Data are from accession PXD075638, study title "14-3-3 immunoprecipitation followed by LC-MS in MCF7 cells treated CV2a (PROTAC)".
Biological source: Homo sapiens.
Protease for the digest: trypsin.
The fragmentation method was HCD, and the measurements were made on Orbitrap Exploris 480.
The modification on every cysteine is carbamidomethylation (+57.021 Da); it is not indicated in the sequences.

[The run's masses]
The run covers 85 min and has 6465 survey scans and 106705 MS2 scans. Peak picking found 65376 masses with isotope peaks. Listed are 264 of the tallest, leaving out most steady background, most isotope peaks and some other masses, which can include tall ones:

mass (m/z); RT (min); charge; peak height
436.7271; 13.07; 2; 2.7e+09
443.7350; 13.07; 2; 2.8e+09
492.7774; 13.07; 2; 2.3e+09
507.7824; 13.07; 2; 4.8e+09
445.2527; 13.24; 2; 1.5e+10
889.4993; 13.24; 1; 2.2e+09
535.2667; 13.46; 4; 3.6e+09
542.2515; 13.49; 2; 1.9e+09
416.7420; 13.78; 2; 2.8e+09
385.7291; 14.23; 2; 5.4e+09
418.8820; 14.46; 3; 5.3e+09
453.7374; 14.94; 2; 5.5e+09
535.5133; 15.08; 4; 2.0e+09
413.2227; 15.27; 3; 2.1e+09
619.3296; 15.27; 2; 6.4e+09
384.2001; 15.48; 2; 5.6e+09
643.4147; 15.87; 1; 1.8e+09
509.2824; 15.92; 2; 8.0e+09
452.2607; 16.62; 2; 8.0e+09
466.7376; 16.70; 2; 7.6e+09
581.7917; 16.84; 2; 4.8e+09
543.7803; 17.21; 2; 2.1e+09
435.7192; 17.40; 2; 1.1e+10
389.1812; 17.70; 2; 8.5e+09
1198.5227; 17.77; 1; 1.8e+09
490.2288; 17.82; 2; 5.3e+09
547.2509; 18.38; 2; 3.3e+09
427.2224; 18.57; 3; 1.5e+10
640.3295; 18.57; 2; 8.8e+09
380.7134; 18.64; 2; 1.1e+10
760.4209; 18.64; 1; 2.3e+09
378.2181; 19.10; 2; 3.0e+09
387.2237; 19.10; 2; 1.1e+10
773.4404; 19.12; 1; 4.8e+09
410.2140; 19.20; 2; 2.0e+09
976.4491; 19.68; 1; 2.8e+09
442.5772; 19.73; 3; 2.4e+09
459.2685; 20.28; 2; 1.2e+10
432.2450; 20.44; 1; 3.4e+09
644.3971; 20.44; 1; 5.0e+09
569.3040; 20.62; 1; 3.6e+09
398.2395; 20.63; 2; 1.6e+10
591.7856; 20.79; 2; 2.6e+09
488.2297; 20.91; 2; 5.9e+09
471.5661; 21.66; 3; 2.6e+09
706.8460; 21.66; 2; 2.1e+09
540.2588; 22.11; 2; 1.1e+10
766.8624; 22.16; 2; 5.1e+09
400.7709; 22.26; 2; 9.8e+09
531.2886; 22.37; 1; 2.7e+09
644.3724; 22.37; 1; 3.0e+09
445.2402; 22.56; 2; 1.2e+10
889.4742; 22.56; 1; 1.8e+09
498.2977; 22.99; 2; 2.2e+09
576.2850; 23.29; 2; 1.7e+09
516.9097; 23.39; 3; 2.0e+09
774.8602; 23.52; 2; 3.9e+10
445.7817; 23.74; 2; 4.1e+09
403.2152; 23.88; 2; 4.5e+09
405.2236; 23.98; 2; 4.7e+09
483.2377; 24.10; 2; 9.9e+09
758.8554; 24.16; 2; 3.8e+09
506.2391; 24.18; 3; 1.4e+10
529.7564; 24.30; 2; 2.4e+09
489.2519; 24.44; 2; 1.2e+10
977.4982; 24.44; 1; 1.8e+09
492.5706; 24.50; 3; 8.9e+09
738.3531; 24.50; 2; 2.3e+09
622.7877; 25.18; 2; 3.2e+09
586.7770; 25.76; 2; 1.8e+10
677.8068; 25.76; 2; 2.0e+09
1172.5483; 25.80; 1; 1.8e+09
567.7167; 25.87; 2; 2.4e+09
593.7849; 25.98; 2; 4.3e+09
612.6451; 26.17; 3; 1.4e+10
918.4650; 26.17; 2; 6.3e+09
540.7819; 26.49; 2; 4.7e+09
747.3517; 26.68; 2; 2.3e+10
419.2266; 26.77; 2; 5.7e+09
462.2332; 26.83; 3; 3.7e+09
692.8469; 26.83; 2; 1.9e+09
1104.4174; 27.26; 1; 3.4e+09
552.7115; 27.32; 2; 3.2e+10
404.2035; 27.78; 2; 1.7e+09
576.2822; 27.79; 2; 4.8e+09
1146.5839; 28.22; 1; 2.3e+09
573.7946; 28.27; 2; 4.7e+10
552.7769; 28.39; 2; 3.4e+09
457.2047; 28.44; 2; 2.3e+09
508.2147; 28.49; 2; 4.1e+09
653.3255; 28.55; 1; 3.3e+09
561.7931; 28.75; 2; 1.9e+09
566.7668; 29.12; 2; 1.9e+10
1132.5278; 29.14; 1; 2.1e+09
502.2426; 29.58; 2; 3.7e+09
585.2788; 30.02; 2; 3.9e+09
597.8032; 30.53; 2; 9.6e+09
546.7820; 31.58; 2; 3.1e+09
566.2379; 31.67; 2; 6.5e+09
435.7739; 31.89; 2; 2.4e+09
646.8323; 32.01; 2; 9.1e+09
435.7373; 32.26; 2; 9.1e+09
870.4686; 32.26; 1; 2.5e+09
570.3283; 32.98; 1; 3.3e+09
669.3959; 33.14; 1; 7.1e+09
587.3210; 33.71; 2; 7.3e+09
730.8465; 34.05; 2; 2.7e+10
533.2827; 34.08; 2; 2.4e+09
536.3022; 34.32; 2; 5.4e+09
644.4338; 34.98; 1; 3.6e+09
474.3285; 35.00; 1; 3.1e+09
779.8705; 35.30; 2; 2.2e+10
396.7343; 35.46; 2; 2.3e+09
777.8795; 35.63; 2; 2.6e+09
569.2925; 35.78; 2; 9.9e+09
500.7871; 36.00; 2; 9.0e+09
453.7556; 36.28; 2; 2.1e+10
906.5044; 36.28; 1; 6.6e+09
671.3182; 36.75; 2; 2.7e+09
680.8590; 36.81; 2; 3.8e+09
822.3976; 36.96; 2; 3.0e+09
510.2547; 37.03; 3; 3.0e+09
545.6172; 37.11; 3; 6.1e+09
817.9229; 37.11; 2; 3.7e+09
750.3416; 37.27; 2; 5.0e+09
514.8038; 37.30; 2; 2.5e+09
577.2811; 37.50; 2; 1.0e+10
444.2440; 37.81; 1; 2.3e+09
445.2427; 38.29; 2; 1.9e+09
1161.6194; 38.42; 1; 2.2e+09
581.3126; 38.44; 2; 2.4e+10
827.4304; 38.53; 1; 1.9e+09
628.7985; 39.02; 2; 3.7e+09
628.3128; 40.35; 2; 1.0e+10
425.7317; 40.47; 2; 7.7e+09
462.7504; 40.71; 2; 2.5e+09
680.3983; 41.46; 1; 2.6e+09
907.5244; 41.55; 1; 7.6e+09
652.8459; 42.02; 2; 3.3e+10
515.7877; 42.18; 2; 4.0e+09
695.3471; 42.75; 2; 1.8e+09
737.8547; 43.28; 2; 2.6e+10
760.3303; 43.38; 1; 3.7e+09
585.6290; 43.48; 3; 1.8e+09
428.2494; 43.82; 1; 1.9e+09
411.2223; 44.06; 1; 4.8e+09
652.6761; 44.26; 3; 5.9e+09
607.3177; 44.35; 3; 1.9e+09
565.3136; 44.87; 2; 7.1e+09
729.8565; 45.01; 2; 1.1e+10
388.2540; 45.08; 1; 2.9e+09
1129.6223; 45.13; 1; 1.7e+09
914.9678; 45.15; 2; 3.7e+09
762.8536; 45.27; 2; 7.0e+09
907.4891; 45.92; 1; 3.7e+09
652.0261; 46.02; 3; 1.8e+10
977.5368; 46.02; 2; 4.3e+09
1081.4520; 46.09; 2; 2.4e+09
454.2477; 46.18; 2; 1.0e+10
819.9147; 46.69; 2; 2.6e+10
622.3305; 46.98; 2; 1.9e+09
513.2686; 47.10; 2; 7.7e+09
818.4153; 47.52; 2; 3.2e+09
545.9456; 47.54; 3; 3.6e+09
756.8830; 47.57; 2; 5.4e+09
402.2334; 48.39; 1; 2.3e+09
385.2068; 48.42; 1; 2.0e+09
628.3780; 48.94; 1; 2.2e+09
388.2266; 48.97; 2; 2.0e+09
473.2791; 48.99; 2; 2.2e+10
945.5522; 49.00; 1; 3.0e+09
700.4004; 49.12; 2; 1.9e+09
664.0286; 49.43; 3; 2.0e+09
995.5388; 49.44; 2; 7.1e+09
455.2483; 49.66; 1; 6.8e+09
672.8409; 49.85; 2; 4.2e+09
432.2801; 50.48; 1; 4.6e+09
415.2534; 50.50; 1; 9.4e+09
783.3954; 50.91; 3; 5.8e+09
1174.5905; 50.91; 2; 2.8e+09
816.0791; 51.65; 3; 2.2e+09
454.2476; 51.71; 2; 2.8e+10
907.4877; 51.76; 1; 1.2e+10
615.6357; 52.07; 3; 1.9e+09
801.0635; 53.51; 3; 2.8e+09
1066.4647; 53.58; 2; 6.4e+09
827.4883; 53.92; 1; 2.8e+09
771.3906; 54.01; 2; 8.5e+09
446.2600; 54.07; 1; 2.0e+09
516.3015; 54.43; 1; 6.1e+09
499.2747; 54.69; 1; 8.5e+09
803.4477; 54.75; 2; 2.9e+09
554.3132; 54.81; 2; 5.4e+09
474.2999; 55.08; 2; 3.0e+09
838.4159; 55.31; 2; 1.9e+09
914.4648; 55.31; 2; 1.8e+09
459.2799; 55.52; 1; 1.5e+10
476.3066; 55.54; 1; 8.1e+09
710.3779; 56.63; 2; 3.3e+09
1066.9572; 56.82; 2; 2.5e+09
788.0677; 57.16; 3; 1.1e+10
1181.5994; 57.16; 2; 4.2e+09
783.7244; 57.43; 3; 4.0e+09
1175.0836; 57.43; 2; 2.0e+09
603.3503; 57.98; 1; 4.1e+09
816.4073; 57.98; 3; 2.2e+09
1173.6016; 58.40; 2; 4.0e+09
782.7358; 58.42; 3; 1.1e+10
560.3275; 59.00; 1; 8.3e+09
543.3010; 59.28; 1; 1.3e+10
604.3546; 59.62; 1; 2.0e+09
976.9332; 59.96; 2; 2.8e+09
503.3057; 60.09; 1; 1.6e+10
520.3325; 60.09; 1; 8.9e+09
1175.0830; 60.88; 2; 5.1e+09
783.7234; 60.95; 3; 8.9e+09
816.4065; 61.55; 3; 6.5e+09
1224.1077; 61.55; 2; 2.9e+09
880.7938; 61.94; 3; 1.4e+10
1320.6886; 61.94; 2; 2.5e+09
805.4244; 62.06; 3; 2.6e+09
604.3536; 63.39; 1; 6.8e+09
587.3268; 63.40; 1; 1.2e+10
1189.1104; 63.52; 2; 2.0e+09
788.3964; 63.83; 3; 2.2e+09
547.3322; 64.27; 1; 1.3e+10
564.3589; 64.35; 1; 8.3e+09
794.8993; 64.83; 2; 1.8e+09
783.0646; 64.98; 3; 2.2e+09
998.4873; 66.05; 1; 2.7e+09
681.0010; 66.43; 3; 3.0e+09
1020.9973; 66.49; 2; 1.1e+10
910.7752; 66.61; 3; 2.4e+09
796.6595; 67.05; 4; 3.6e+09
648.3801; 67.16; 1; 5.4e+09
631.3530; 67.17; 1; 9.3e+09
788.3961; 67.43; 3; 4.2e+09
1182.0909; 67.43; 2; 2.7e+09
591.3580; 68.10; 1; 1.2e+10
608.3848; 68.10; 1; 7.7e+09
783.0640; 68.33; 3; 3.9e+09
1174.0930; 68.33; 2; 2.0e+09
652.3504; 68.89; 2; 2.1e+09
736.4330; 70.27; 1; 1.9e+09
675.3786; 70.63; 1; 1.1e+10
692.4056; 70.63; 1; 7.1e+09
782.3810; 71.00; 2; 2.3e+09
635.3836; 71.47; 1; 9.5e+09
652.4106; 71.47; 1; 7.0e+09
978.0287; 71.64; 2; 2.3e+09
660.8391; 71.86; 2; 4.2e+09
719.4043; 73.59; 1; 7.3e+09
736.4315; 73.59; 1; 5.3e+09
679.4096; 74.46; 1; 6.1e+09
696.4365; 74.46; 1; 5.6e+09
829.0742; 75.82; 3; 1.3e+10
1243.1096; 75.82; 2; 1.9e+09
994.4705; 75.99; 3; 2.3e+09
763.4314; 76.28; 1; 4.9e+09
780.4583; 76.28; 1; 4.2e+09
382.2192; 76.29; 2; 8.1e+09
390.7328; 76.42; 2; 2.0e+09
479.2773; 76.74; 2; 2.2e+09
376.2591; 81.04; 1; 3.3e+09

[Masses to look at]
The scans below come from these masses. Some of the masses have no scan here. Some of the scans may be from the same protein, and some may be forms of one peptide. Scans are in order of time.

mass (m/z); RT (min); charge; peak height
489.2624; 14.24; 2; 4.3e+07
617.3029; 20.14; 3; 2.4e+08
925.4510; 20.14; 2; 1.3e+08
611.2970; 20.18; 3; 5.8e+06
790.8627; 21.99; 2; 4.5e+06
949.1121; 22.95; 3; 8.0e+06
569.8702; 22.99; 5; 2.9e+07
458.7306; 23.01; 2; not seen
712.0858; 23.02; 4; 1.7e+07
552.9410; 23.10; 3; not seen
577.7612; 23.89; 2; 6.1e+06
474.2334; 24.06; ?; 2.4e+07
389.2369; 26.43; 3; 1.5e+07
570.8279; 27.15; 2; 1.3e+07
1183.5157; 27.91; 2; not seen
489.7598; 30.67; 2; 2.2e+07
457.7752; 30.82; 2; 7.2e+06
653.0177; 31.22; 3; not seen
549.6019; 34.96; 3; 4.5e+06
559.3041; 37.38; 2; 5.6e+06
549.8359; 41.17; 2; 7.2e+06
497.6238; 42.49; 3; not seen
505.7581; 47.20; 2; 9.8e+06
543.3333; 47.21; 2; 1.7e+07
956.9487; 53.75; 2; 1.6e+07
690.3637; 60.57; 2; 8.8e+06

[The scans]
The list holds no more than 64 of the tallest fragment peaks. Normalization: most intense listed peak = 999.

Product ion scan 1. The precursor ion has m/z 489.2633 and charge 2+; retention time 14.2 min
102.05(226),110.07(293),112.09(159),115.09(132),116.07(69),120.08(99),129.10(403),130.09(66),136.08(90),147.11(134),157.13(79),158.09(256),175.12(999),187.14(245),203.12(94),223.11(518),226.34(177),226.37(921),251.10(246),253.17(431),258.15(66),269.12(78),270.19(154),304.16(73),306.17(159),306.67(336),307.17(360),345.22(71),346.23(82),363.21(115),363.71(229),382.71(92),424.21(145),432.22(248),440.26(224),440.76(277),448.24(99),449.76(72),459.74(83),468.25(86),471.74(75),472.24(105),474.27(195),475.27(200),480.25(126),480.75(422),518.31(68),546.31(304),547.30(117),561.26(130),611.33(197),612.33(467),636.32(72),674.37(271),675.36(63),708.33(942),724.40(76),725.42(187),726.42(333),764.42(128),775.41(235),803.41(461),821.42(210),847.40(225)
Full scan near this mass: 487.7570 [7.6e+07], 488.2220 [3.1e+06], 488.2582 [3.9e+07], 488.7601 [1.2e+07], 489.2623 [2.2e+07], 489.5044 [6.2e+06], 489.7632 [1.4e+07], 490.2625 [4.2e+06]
Possible identities: {"LRFEQER": "99%"}
Interpreted peaks:
- y1, 175.12
- y2, 304.16
- y3, 432.22
- y4, 561.26
- y5, 708.33
- b2, 270.19
- b4, 546.31
- b6, 803.41
- y1-NH3, 158.09
- y6-NH3, 847.40
- y6-NH3^2, 424.21
- b2-NH3, 253.17
- a4, 518.31
- a6, 775.41
- precursor-H2O^2, 480.25
- precursor-NH3^2, 480.75
- imm E, 102.05
- imm R-NH3, 112.09
- imm F, 120.08

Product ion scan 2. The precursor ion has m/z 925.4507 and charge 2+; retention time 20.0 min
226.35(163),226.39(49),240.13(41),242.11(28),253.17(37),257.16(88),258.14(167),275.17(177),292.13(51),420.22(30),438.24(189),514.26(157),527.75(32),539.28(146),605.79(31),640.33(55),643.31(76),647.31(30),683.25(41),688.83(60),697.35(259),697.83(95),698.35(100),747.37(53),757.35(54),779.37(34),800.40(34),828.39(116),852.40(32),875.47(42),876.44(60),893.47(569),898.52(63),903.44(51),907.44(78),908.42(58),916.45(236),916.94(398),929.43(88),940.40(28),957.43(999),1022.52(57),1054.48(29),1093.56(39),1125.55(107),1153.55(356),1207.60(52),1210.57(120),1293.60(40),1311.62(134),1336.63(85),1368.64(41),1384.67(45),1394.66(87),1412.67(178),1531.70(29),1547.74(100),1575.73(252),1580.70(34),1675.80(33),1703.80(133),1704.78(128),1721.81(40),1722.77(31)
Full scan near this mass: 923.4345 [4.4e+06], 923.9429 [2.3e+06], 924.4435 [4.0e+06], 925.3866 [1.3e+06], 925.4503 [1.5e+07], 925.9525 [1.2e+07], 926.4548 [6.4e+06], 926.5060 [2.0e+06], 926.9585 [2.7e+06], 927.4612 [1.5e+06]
Possible identities: {"LREDENAEPVGTTYQK": "99%"}
Interpreted peaks:
- y2, 275.17
- y3, 438.24
- y4, 539.28
- y5, 640.33
- y6, 697.35
- y8, 893.47
- y9, 1022.52
- y10, 1093.56
- y11, 1207.60
- y12, 1336.63
- y14, 1580.70
- b4, 514.26
- b5, 643.31
- b6, 757.35
- b7, 828.39
- b8, 957.43
- b9, 1054.48
- b9^2, 527.75
- b10, 1153.55
- b11, 1210.57
- b11^2, 605.79
- b12, 1311.62
- b13, 1412.67
- b14, 1575.73
- b15, 1703.80
- b15^2, 852.40
- y2-H2O, 257.16
- y2-NH3, 258.14
- y3-H2O, 420.22
- y8-H2O, 875.47
- y8-NH3, 876.44
- b2-NH3, 253.17
- b8-NH3, 940.40
- b12-H2O, 1293.60
- b12-H2O^2, 647.31
- b13-H2O, 1394.66
- b13-H2O^2, 697.83
- b14-H2O^2, 779.37
- a7, 800.40
- a8, 929.43
- a10, 1125.55
- a13, 1384.67
- a14, 1547.74
- a15, 1675.80
- precursor-H2O^2, 916.45
- precursor-NH3^2, 916.94
- int. YQ, 292.13

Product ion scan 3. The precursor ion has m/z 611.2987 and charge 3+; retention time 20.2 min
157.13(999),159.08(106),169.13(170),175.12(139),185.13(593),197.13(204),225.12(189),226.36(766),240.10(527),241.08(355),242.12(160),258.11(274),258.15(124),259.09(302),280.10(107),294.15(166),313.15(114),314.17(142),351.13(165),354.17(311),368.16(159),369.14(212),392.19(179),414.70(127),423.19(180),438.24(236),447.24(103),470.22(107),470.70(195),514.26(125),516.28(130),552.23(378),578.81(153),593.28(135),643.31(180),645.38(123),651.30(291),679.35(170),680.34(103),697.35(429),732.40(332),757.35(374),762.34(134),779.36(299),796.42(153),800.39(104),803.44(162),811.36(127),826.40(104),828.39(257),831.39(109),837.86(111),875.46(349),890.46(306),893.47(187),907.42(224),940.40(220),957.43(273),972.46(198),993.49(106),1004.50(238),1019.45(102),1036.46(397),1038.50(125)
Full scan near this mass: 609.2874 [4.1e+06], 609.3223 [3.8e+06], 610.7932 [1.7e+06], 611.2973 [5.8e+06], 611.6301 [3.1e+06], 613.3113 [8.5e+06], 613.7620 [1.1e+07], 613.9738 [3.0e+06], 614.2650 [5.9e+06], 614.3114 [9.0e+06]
Compared with scan 2, this peptide measures about 18.01 Da lighter. Recurring here: scan 2's b4, b5, b6, b7, y3, y6 and y8. Moved by the same mass: scan 2's b9 to 1036.46, y9 to 1004.50.
Possible identities: {"LREDENAE[-18.0106]PVGTTYQK": "90%"}
Interpreted peaks:
- y3, 438.24
- y6, 697.35
- y7, 796.42
- y8, 893.47
- y8^2, 447.24
- y9, 1004.50
- b4, 514.26
- b5, 643.31
- b6, 757.35
- b7, 828.39
- b7^2, 414.70
- b8^2, 470.22
- b9, 1036.46
- b14^2, 779.36
- y2-NH3, 258.15
- y6-H2O, 679.35
- y6-NH3, 680.34
- y8-H2O, 875.46
- y12-NH3^2, 651.30
- b5-H2O^2, 313.15
- b7-NH3, 811.36
- b9-NH3, 1019.45
- a7, 800.39

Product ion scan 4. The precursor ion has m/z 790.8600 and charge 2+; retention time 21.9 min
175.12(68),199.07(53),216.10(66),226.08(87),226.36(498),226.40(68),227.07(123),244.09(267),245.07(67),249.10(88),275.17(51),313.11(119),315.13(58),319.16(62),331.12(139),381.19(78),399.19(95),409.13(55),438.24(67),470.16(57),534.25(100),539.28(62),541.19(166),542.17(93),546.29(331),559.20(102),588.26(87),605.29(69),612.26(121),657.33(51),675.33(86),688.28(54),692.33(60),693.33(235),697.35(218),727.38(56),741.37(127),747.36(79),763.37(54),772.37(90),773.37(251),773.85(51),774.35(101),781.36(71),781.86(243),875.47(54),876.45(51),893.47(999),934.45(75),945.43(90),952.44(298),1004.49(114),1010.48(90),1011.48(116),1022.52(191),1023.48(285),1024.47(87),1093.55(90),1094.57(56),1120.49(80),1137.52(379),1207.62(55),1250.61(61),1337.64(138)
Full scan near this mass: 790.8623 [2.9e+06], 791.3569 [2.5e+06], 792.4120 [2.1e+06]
Against scan 2, the neutral mass is about 269.18 Da lighter. Shared peaks include scan 2's y2, y3, y4, y6, y8, y9 and y10. Moved by the same mass: that scan's b4 to 245.07 (b2 here), b7 to 559.20 (b5 here).
Possible identities: {"EDENAEPVGTTYQK": "98%"}
Interpreted peaks:
- y2, 275.17
- y3, 438.24
- y4, 539.28
- y6, 697.35
- y8, 893.47
- y9, 1022.52
- y10, 1093.55
- b2, 245.07
- b5, 559.20
- y8-H2O, 875.47
- y8-NH3, 876.45
- b2-H2O, 227.07
- b4-H2O, 470.16
- b5-H2O, 541.19
- b5-NH3, 542.17
- precursor-H2O^2, 781.86
- int. ENA, 315.13

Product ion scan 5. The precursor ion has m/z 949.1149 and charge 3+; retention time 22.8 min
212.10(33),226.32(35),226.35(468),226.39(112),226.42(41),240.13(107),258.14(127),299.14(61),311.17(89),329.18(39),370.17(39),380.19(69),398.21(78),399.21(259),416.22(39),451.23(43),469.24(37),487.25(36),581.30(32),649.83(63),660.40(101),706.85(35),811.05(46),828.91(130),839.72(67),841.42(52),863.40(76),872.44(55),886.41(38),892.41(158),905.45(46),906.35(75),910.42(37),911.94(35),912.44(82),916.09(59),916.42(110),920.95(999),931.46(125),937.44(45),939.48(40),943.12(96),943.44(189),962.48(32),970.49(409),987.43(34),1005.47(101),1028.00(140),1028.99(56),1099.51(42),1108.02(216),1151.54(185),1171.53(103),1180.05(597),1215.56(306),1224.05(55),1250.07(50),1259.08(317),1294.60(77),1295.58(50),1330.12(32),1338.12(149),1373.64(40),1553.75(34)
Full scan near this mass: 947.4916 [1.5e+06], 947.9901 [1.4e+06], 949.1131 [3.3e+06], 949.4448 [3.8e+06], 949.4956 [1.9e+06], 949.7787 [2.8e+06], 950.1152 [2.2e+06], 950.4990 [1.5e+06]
Possible identities: {"VASASAGSCDVPSPFNHRPGSHLDSHR": "99%"}
Interpreted peaks:
- y3, 399.21
- y9, 1005.47
- y10^2, 581.30
- y11^2, 649.83
- y12^2, 706.85
- y14^2, 828.91
- y15^2, 872.44
- y16^2, 920.95
- y17^2, 970.49
- y18^2, 1028.00
- y19^2, 1108.02
- y20^2, 1151.54
- y21^2, 1180.05
- y22^2, 1215.56
- y23^2, 1259.08
- y24^2, 1294.60
- y24^3, 863.40
- y25^2, 1338.12
- y25^3, 892.41
- y26^2, 1373.64
- y26^3, 916.09
- b3, 258.14
- b4, 329.18
- b5, 416.22
- b6, 487.25
- b10, 906.35
- b24^2, 1224.05
- y16-H2O^2, 911.94
- y16-NH3^2, 912.44
- y19-NH3^2, 1099.51
- y21-NH3^2, 1171.53
- y23-H2O^2, 1250.07
- b3-H2O, 240.13
- b4-H2O, 311.17
- b5-H2O, 398.21
- b6-H2O, 469.24
- b11-H2O, 987.43
- precursor-H2O^3, 943.12
- precursor-NH3^3, 943.44
- y26^3 M+1, 916.42

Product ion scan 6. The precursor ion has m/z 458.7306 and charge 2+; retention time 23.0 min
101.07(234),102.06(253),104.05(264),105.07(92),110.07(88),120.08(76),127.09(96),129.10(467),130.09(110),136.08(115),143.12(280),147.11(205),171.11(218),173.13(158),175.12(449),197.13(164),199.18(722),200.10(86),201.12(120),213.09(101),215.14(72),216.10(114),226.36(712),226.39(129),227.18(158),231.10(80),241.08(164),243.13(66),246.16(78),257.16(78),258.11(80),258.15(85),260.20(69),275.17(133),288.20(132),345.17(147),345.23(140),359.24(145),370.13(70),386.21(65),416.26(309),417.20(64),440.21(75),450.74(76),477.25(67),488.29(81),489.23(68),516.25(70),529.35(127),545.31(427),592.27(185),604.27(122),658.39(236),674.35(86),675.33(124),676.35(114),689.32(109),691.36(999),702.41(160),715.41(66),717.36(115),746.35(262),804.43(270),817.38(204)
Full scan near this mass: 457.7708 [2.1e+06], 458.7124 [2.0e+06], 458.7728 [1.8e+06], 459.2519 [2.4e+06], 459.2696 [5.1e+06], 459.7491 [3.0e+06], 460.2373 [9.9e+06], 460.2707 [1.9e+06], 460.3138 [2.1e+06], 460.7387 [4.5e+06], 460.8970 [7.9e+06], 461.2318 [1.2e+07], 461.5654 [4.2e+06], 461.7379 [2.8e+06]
Possible identities: {"VAGPN[+0.9840]GSWK": "99%"}
Interpreted peaks:
- y1, 147.11
- y4, 477.25
- y5, 592.27
- y6, 689.32
- y6^2, 345.17
- y7, 746.35
- y8, 817.38
- b2, 171.11
- y1-H2O, 129.10
- y1-NH3, 130.09
- a2, 143.12

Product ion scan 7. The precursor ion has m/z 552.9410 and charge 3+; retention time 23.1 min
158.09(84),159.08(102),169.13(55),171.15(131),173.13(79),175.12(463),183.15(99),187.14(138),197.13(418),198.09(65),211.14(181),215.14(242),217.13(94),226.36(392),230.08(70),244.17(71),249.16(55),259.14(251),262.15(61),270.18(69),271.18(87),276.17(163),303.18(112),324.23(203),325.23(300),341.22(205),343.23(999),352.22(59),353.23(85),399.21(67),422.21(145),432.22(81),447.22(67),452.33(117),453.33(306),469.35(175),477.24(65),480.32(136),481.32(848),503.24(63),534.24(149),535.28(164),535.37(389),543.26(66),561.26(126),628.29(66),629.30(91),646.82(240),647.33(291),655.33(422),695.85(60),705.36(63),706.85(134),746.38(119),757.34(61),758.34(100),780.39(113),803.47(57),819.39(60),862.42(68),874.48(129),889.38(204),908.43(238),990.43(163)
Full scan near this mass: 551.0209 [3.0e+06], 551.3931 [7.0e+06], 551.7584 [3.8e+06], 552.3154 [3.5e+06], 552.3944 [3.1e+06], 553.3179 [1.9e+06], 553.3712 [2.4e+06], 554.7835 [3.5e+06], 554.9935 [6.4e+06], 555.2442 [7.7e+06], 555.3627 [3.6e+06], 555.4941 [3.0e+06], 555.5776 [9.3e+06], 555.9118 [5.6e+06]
Possible identities: {"PFNHRPGSHLDSHR": "75%"}
Interpreted peaks:
- y1, 175.12
- y3, 399.21
- y8, 908.43
- y9^2, 503.24
- y12^2, 706.85
- y13^2, 780.39
- b8^2, 447.22
- y1-NH3, 158.09
- a2, 217.13

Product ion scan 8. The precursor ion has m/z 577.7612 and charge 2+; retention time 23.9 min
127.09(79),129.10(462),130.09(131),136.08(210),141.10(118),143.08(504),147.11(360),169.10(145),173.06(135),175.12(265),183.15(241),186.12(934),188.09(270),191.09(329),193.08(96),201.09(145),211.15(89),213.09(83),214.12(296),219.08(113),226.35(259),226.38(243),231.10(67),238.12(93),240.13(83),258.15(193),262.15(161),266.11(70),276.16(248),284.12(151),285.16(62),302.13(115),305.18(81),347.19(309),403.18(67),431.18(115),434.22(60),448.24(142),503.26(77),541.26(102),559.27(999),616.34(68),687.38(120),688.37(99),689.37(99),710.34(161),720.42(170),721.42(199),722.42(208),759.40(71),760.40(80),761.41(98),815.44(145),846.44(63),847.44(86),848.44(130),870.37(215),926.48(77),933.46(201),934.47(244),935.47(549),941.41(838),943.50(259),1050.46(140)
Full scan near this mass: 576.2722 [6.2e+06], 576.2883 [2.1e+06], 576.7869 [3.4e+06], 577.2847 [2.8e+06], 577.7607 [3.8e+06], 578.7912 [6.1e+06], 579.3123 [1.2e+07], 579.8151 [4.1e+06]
Possible identities: {"NVACFEESAK": "99%"}
Interpreted peaks:
- y1, 147.11
- y3, 305.18
- y4, 434.22
- y6, 710.34
- y7, 870.37
- y8, 941.41
- b2, 214.12
- b3, 285.16
- y1-H2O, 129.10
- y1-NH3, 130.09
- a2, 186.12

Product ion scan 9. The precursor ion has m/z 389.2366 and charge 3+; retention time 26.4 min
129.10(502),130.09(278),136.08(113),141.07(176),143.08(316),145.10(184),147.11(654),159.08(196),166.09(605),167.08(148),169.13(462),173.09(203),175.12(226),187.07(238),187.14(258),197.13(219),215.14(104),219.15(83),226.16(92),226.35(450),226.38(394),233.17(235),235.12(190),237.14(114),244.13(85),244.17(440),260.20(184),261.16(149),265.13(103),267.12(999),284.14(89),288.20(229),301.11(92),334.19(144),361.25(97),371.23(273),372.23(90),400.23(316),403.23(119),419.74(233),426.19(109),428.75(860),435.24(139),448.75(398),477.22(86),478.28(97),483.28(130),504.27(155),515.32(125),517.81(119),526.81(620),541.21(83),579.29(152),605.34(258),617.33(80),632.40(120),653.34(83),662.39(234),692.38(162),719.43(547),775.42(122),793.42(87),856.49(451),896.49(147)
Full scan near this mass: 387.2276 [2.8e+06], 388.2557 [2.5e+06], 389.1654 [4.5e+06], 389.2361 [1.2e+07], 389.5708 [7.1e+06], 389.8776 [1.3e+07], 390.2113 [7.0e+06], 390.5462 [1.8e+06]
Possible identities: {"IPVHSSALTLK": "99%"}
Interpreted peaks:
- y1, 147.11
- y2, 260.20
- y3, 361.25
- y6, 632.40
- y7, 719.43
- y8, 856.49
- y8^2, 428.75
- y9^2, 478.28
- y10^2, 526.81
- b7, 692.38
- b8^2, 403.23
- y1-H2O, 129.10
- y1-NH3, 130.09
- y8-H2O^2, 419.74
- y10-H2O^2, 517.81
- int. PVH, 334.19
- int. PVHSSA, 579.29

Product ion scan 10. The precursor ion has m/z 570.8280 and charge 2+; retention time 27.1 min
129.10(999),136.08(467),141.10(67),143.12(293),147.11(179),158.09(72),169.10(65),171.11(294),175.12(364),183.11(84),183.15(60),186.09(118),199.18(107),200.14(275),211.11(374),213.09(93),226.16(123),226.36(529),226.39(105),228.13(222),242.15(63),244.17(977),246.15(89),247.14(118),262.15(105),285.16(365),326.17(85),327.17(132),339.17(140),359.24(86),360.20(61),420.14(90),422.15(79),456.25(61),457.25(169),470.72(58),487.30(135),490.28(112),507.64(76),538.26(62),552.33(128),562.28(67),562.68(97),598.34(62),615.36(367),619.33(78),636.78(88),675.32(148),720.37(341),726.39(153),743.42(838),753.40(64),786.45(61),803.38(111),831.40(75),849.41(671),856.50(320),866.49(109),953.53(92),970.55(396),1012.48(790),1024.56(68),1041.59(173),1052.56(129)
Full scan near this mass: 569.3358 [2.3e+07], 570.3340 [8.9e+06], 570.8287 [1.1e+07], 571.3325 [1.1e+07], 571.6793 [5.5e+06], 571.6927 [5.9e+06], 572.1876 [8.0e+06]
Possible identities: {"VANIQQQLAR": "99%"}
Interpreted peaks:
- y1, 175.12
- y2, 246.15
- y3, 359.24
- y4, 487.30
- y5, 615.36
- y6, 743.42
- y7, 856.50
- y8, 970.55
- y9, 1041.59
- b2, 171.11
- b3, 285.16
- y1-NH3, 158.09
- y6-NH3, 726.39
- y8-NH3, 953.53
- y9-NH3, 1024.56
- a2, 143.12

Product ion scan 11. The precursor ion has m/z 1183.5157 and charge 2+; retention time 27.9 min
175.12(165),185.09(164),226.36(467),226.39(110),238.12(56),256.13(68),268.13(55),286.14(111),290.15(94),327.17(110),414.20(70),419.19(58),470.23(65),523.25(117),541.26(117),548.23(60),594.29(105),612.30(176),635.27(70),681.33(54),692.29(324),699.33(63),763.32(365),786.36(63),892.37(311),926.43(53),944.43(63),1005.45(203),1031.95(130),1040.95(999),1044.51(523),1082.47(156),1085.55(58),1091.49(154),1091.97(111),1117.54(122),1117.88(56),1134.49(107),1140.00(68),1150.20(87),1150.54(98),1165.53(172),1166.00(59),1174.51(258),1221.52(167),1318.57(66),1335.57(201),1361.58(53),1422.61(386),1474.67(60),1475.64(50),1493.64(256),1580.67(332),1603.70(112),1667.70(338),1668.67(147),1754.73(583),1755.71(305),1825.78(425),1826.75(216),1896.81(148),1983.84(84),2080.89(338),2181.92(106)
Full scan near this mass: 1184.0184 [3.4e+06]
Possible identities: {"SPTPSAASSSASNSELEAGSEEDR": "99%"}
Interpreted peaks:
- y1, 175.12
- y2, 290.15
- y3, 419.19
- y4, 548.23
- y5, 635.27
- y6, 692.29
- y7, 763.32
- y8, 892.37
- y9, 1005.45
- y10, 1134.49
- y11, 1221.52
- y12, 1335.57
- y13, 1422.61
- y14, 1493.64
- y15, 1580.67
- y16, 1667.70
- y17, 1754.73
- y18, 1825.78
- y19, 1896.81
- y20, 1983.84
- y21, 2080.89
- y21^2, 1040.95
- y23^2, 1140.00
- b2, 185.09
- b3, 286.14
- b5, 470.23
- b6, 541.26
- b7, 612.30
- b8, 699.33
- b9, 786.36
- b11, 944.43
- b15, 1361.58
- b16, 1474.67
- b17, 1603.70
- y21-H2O^2, 1031.95
- y22-H2O^2, 1082.47
- b3-H2O, 268.13
- b6-H2O, 523.25
- b7-H2O, 594.29
- b8-H2O, 681.33
- b11-H2O, 926.43
- precursor-H2O^2, 1174.51
- int. PSA-H2O, 238.12
- int. PSA, 256.13
- int. PSAA, 327.17
- int. PSAAS, 414.20

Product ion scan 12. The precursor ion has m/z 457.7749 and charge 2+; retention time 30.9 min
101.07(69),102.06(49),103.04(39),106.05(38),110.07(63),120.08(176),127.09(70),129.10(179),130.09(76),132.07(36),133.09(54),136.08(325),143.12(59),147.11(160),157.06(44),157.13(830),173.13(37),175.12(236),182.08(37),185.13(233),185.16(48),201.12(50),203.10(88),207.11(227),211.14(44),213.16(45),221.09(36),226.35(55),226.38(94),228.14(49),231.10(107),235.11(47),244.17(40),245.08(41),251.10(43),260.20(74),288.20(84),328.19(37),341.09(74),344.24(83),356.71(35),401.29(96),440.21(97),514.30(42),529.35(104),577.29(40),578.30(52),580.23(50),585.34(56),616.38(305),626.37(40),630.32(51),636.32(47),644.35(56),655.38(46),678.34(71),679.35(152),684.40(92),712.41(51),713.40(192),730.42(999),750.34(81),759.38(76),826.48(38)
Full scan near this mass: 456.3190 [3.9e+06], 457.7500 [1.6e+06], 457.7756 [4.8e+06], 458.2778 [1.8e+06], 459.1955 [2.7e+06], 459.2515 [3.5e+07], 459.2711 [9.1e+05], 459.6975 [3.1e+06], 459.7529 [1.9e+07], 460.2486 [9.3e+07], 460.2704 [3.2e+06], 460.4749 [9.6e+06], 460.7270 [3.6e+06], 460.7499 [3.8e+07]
Possible identities: {"LANEAKIR": "95%"}
Interpreted peaks:
- y1, 175.12
- y2, 288.20
- y5, 616.38
- y6, 730.42
- b2, 185.13
- y6-H2O, 712.41
- y6-NH3, 713.40
- y6-H2O^2, 356.71
- a2, 157.13
- imm E, 102.06

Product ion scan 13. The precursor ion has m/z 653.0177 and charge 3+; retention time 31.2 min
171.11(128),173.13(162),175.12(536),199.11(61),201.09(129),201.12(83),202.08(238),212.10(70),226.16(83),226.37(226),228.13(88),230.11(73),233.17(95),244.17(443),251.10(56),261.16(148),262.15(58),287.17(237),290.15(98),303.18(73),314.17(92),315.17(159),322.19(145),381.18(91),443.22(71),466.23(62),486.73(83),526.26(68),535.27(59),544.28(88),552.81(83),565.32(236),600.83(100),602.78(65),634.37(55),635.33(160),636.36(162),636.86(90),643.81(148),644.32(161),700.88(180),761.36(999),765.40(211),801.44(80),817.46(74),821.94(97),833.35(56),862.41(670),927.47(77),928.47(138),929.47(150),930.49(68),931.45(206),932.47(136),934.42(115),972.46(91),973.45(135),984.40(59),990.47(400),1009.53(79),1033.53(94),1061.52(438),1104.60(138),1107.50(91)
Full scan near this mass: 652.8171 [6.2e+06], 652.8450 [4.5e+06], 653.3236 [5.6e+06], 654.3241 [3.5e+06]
Possible identities: {"EALLEEAAPPAEVHRPAR with an M+1 precursor": "90%"}
Interpreted peaks:
- y1, 175.12
- y10^2, 565.32
- y11^2, 600.83
- y13^2, 700.88
- y14^2, 765.40
- y15^2, 821.94
- b2, 201.09
- b3, 314.17

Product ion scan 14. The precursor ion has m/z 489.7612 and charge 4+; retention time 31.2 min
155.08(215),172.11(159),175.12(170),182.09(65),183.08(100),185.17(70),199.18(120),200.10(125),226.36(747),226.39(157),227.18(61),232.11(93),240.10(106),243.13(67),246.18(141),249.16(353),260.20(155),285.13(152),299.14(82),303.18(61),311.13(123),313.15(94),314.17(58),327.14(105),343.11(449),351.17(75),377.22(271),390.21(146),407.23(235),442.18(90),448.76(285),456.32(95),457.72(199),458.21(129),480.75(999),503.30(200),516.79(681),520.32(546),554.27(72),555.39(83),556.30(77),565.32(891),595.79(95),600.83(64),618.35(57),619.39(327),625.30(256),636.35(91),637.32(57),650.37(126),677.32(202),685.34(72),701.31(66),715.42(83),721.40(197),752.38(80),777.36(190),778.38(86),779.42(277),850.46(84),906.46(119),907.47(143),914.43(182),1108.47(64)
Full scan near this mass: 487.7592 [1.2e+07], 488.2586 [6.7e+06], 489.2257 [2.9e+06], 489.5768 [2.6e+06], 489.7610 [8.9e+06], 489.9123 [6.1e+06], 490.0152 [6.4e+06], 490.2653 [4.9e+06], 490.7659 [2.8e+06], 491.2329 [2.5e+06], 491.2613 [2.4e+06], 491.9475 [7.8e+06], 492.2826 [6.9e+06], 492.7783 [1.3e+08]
Possible identities: {"EALLEEAAPPAEVHRPAR": "90%"}
Interpreted peaks:
- y1, 175.12
- y3^2, 172.11
- y9^2, 516.79
- y10^2, 565.32
- y10^3, 377.22
- y11^2, 600.83
- y12^2, 636.35
- b3, 314.17
- b5, 556.30
- b6, 685.34
- b2-H2O, 183.08
- b9-H2O, 906.46
Likely co-fragmented peptide: QACVLM[+15.9949]IK, 2+, precursor 489.76. Ions: b2 200.10, y2 260.20, y3 407.23, y4 520.32, y5 619.39, y6 779.42, y7 850.46

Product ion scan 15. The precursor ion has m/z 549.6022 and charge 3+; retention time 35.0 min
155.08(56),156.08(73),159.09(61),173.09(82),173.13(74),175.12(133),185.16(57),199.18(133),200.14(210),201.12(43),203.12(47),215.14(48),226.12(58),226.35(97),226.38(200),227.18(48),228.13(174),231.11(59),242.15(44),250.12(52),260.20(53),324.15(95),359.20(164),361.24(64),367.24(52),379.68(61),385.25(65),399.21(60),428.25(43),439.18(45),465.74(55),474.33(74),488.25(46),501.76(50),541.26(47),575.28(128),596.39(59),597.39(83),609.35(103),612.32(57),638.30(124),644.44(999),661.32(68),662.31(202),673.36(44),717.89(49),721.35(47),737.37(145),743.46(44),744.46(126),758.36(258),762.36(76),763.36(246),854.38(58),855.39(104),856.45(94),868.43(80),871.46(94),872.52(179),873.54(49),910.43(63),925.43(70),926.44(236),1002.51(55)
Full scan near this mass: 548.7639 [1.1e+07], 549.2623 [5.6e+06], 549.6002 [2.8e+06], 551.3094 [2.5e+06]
Possible identities: {"WHSVQVFTSSEPSR": "99%"}
Interpreted peaks:
- y1, 175.12
- y3, 359.20
- y4, 488.25
- y5, 575.28
- y6, 662.31
- y7, 763.36
- y8, 910.43
- b2, 324.15
- b5, 638.30
- b6, 737.37
- imm W, 159.09

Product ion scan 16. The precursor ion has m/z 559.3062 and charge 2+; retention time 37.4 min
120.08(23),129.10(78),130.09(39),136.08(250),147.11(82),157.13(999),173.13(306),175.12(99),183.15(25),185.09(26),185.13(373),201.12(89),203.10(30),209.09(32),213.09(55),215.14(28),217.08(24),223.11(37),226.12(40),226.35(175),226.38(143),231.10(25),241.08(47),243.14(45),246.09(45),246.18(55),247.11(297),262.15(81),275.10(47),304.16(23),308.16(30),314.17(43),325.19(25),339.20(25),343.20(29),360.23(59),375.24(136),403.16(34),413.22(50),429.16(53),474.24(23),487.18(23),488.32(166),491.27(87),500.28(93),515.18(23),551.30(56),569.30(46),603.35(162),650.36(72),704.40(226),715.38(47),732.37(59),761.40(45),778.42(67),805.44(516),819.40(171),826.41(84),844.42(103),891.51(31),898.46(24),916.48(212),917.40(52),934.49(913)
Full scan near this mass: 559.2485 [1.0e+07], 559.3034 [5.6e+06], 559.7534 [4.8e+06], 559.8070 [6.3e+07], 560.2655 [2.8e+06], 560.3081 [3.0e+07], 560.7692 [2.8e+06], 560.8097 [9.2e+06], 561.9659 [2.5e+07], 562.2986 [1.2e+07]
Possible identities: {"EPIQVQTFR": "90%"}
Interpreted peaks:
- y1, 175.12
- y4, 551.30
- y5, 650.36
- y6, 778.42
- y7, 891.51
- y6-NH3, 761.40
- b2-H2O, 209.09
- imm F, 120.08
Likely co-fragmented peptide: AIETTDIISR, 2+, precursor 559.81. Ions: b2 185.13, y2 262.15, b3 314.17, y3 375.24, y4 488.32, y5 603.35, y6 704.40, y7 805.44, y8 934.49

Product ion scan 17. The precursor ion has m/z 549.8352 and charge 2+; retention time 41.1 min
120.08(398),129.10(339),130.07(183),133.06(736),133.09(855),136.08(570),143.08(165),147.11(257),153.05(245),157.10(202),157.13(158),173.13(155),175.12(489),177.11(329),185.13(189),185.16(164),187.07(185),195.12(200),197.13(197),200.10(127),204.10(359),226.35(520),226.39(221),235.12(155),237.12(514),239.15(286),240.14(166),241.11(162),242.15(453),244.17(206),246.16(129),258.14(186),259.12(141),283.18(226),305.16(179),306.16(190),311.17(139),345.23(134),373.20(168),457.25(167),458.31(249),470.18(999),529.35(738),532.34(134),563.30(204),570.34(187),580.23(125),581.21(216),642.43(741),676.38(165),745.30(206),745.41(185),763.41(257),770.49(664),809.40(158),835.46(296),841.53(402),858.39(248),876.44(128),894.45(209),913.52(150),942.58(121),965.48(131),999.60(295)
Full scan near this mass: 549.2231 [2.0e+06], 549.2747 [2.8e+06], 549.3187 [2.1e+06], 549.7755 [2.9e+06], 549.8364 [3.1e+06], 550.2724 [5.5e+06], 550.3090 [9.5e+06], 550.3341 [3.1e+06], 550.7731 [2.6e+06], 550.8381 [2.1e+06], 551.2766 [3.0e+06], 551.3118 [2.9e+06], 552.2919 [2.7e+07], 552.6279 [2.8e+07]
Possible identities: {"VGTAQLALVAR": "99%"}
Interpreted peaks:
- y1, 175.12
- y2, 246.16
- y3, 345.23
- y4, 458.31
- y5, 529.35
- y6, 642.43
- y7, 770.49
- y8, 841.53
- y9, 942.58
- y10, 999.60
- b2, 157.10
- b3, 258.14
- b3-H2O, 240.14
- b4-H2O, 311.17
- a2, 129.10

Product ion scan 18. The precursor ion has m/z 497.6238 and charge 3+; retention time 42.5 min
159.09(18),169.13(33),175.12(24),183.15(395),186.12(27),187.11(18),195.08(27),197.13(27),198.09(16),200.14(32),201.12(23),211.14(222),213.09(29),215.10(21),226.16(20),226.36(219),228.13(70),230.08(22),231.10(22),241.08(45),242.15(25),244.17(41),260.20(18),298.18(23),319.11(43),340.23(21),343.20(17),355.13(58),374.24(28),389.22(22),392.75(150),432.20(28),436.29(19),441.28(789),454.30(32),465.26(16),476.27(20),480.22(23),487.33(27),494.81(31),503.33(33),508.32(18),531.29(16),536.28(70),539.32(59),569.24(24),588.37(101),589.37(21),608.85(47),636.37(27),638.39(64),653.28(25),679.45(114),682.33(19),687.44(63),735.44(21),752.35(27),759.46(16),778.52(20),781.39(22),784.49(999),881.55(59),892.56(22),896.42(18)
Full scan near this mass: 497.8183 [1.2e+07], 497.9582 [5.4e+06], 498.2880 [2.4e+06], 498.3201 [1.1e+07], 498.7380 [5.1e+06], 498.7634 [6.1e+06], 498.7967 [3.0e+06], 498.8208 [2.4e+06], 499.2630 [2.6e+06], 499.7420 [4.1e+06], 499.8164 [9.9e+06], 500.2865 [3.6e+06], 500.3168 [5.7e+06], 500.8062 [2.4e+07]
Possible identities: {"EENLLNVPKPLPK": "90%"}
Interpreted peaks:
- y2, 244.17
- y4, 454.30
- y6, 679.45
- y6^2, 340.23
- y7, 778.52
- y8, 892.56
- y9^2, 503.33
- y2-H2O, 226.16
- y4-H2O, 436.29
- y9-NH3^2, 494.81
- b2-H2O, 241.08
- b3-H2O, 355.13
- a2, 231.10
Likely co-fragmented peptide: LPPVTLQVK, 2+, precursor 497.82. Ions: b2 211.14, y3 374.24, y4 487.33, b5 508.32, y5 588.37, y6 687.44, y7 784.49, y8 881.55

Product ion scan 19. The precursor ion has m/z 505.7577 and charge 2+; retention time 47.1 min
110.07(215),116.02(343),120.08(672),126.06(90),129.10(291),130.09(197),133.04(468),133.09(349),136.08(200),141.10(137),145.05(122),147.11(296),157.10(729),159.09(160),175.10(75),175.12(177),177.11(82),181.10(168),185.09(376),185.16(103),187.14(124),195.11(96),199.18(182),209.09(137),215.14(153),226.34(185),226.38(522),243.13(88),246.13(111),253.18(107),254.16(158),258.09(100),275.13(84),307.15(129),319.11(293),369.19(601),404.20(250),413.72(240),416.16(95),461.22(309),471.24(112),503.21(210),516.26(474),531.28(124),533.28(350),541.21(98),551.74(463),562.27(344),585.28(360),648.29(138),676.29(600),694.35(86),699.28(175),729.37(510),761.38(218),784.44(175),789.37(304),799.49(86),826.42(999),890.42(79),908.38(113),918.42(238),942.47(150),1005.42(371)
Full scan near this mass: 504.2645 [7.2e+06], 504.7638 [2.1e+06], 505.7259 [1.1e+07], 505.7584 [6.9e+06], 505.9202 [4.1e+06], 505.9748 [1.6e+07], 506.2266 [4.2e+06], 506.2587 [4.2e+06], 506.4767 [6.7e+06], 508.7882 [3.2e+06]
Possible identities: {"SPPPFFYR": "90%"}
Interpreted peaks:
- y1, 175.12
- y5, 729.37
- y6, 826.42
- y6^2, 413.72
- b2, 185.09
- a2, 157.10
- imm F, 120.08
- imm Y, 136.08

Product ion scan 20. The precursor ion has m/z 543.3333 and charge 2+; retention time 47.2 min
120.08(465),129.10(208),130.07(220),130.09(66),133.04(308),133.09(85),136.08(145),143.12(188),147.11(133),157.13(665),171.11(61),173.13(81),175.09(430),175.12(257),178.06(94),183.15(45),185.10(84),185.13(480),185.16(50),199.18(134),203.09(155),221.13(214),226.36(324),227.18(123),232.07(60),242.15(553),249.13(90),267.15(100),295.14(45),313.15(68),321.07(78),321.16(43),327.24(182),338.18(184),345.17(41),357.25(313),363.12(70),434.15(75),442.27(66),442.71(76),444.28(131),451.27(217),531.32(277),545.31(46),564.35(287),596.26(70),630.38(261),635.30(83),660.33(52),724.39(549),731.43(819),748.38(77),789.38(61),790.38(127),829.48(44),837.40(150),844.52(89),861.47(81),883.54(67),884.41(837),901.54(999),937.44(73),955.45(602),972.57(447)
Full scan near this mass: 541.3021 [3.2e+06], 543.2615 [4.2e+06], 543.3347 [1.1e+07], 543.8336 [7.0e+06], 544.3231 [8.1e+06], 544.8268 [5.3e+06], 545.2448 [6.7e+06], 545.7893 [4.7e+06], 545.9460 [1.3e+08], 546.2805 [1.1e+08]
Possible identities: {"LAGLTVSSPLK": "99%"}
Interpreted peaks:
- y1, 147.11
- y3, 357.25
- y4, 444.28
- y5, 531.32
- y6, 630.38
- y7, 731.43
- y8, 844.52
- y9, 901.54
- y10, 972.57
- b2, 185.13
- b3, 242.15
- y1-H2O, 129.10
- y1-NH3, 130.09
- y9-H2O^2, 442.27
- a2, 157.13
- int. GL-CO, 143.12
- int. GL, 171.11

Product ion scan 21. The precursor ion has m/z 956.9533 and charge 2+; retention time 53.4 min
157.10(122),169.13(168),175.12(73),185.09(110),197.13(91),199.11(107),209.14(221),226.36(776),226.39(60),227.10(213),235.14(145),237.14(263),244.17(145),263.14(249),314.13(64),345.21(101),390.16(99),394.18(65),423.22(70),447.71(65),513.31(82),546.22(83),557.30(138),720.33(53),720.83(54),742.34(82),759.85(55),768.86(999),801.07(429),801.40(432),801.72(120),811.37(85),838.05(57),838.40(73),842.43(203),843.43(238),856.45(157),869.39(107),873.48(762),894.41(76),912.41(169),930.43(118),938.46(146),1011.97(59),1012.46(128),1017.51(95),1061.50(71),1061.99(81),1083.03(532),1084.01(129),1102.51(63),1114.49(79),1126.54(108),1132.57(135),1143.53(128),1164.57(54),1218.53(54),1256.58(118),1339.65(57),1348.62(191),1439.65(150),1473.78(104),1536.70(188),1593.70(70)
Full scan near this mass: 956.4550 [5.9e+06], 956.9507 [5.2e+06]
Possible identities: {"VYLPPLDSGTPNTYCSK with an M+1 precursor": "65%"}
Interpreted peaks:
- y3, 394.18
- y7, 869.39
- y10, 1114.49
- y13, 1439.65
- y13^2, 720.33
- y14, 1536.70
- y14^2, 768.86
- b2, 263.14
- y14-H2O^2, 759.85
- a2, 235.14
- y13^2 M+1, 720.83

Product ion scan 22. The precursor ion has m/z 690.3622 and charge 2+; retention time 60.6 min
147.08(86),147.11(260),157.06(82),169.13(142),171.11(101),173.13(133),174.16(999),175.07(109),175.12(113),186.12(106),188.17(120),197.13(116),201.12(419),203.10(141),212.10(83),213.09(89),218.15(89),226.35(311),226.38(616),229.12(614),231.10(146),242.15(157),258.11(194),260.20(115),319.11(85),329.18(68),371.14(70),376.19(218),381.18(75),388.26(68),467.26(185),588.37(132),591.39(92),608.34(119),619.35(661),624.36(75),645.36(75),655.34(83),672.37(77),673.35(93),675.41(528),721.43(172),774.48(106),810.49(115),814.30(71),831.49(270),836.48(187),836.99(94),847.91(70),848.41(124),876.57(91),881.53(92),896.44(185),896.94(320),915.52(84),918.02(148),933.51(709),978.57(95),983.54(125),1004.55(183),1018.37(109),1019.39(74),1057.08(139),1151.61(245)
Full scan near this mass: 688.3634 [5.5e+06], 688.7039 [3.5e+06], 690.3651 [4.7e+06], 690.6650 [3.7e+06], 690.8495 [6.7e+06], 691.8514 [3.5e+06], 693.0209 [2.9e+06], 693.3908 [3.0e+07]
Possible identities: {"VEFAPDIGLQYK": "99%"}
Interpreted peaks:
- y1, 147.11
- y5, 608.34
- y6, 721.43
- y8, 933.51
- y8^2, 467.26
- y9, 1004.55
- y10, 1151.61
- b2, 229.12
- b3, 376.19
- a2, 201.12

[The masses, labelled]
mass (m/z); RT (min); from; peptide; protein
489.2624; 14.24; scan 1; LRFEQER; DBN1 (or a close relative)
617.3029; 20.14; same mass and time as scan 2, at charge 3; LREDENAEPVGTTYQK; DBN1
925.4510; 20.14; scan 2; LREDENAEPVGTTYQK; DBN1
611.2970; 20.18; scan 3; LREDENAE[-18.0106]PVGTTYQK; DBN1
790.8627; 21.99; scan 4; EDENAEPVGTTYQK; DBN1
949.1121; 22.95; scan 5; VASASAGSCDVPSPFNHRPGSHLDSHR; DBN1
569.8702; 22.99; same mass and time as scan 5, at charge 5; VASASAGSCDVPSPFNHRPGSHLDSHR; DBN1
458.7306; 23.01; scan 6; VAGPN[+0.9840]GSWK; SYTL5
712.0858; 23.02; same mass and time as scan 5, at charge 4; VASASAGSCDVPSPFNHRPGSHLDSHR; DBN1
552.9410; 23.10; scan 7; PFNHRPGSHLDSHR (uncertain); DBN1, if the peptide is right
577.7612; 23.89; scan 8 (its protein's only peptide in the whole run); NVACFEESAK; PRLR (rests on one peptide)
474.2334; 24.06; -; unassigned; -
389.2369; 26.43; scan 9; IPVHSSALTLK; WWC3
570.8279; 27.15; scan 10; VANIQQQLAR; WWC3
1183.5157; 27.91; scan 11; SPTPSAASSSASNSELEAGSEEDR; SSH1
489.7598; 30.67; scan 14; EALLEEAAPPAEVHRPAR; SSH1
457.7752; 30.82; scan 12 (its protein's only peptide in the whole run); LANEAKIR; MROH2A (rests on one peptide)
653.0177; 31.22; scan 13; EALLEEAAPPAEVHRPAR with an M+1 precursor; SSH1
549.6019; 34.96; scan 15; WHSVQVFTSSEPSR; WWC3
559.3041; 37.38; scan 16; EPIQVQTFR; WWC3
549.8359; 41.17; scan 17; VGTAQLALVAR; EIF2B4
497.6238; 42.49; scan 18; EENLLNVPKPLPK; CRTC3
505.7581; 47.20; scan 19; SPPPFFYR; SSH1
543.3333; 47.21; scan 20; LAGLTVSSPLK; SSH1
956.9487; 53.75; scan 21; VYLPPLDSGTPNTYCSK with an M+1 precursor (uncertain); WWC3, if the peptide is right
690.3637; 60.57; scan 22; VEFAPDIGLQYK; SYTL5

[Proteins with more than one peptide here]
- Scans 1, 2, 3, 4 and 5: 4 peptides of Drebrin (DBN1, Q16643). These scans cover residues 150-165, 204-210 and 300-326 of its 649 residues. 1 of the peptides could also come from a close relative. Scan 7 may belong here too.
- Scans 6 and 22: 2 peptides of Synaptotagmin-like protein 5 (SYTL5, Q8TDW5). These scans cover residues 94-102 and 533-544 of its 730 residues.
- Scans 9, 10, 15 and 16: 4 peptides of Protein WWC3 (WWC3, Q9ULE0). These scans cover residues 369-378, 798-808, 846-859 and 1187-1195 of its 1216 residues. Scan 21 may belong here too.
- Scans 11, 13, 14, 19 and 20: 4 peptides of Protein phosphatase Slingshot homolog 1 (SSH1, Q8WYL5). These scans cover residues 9-32, 538-555, 897-904 and 964-974 of its 1049 residues.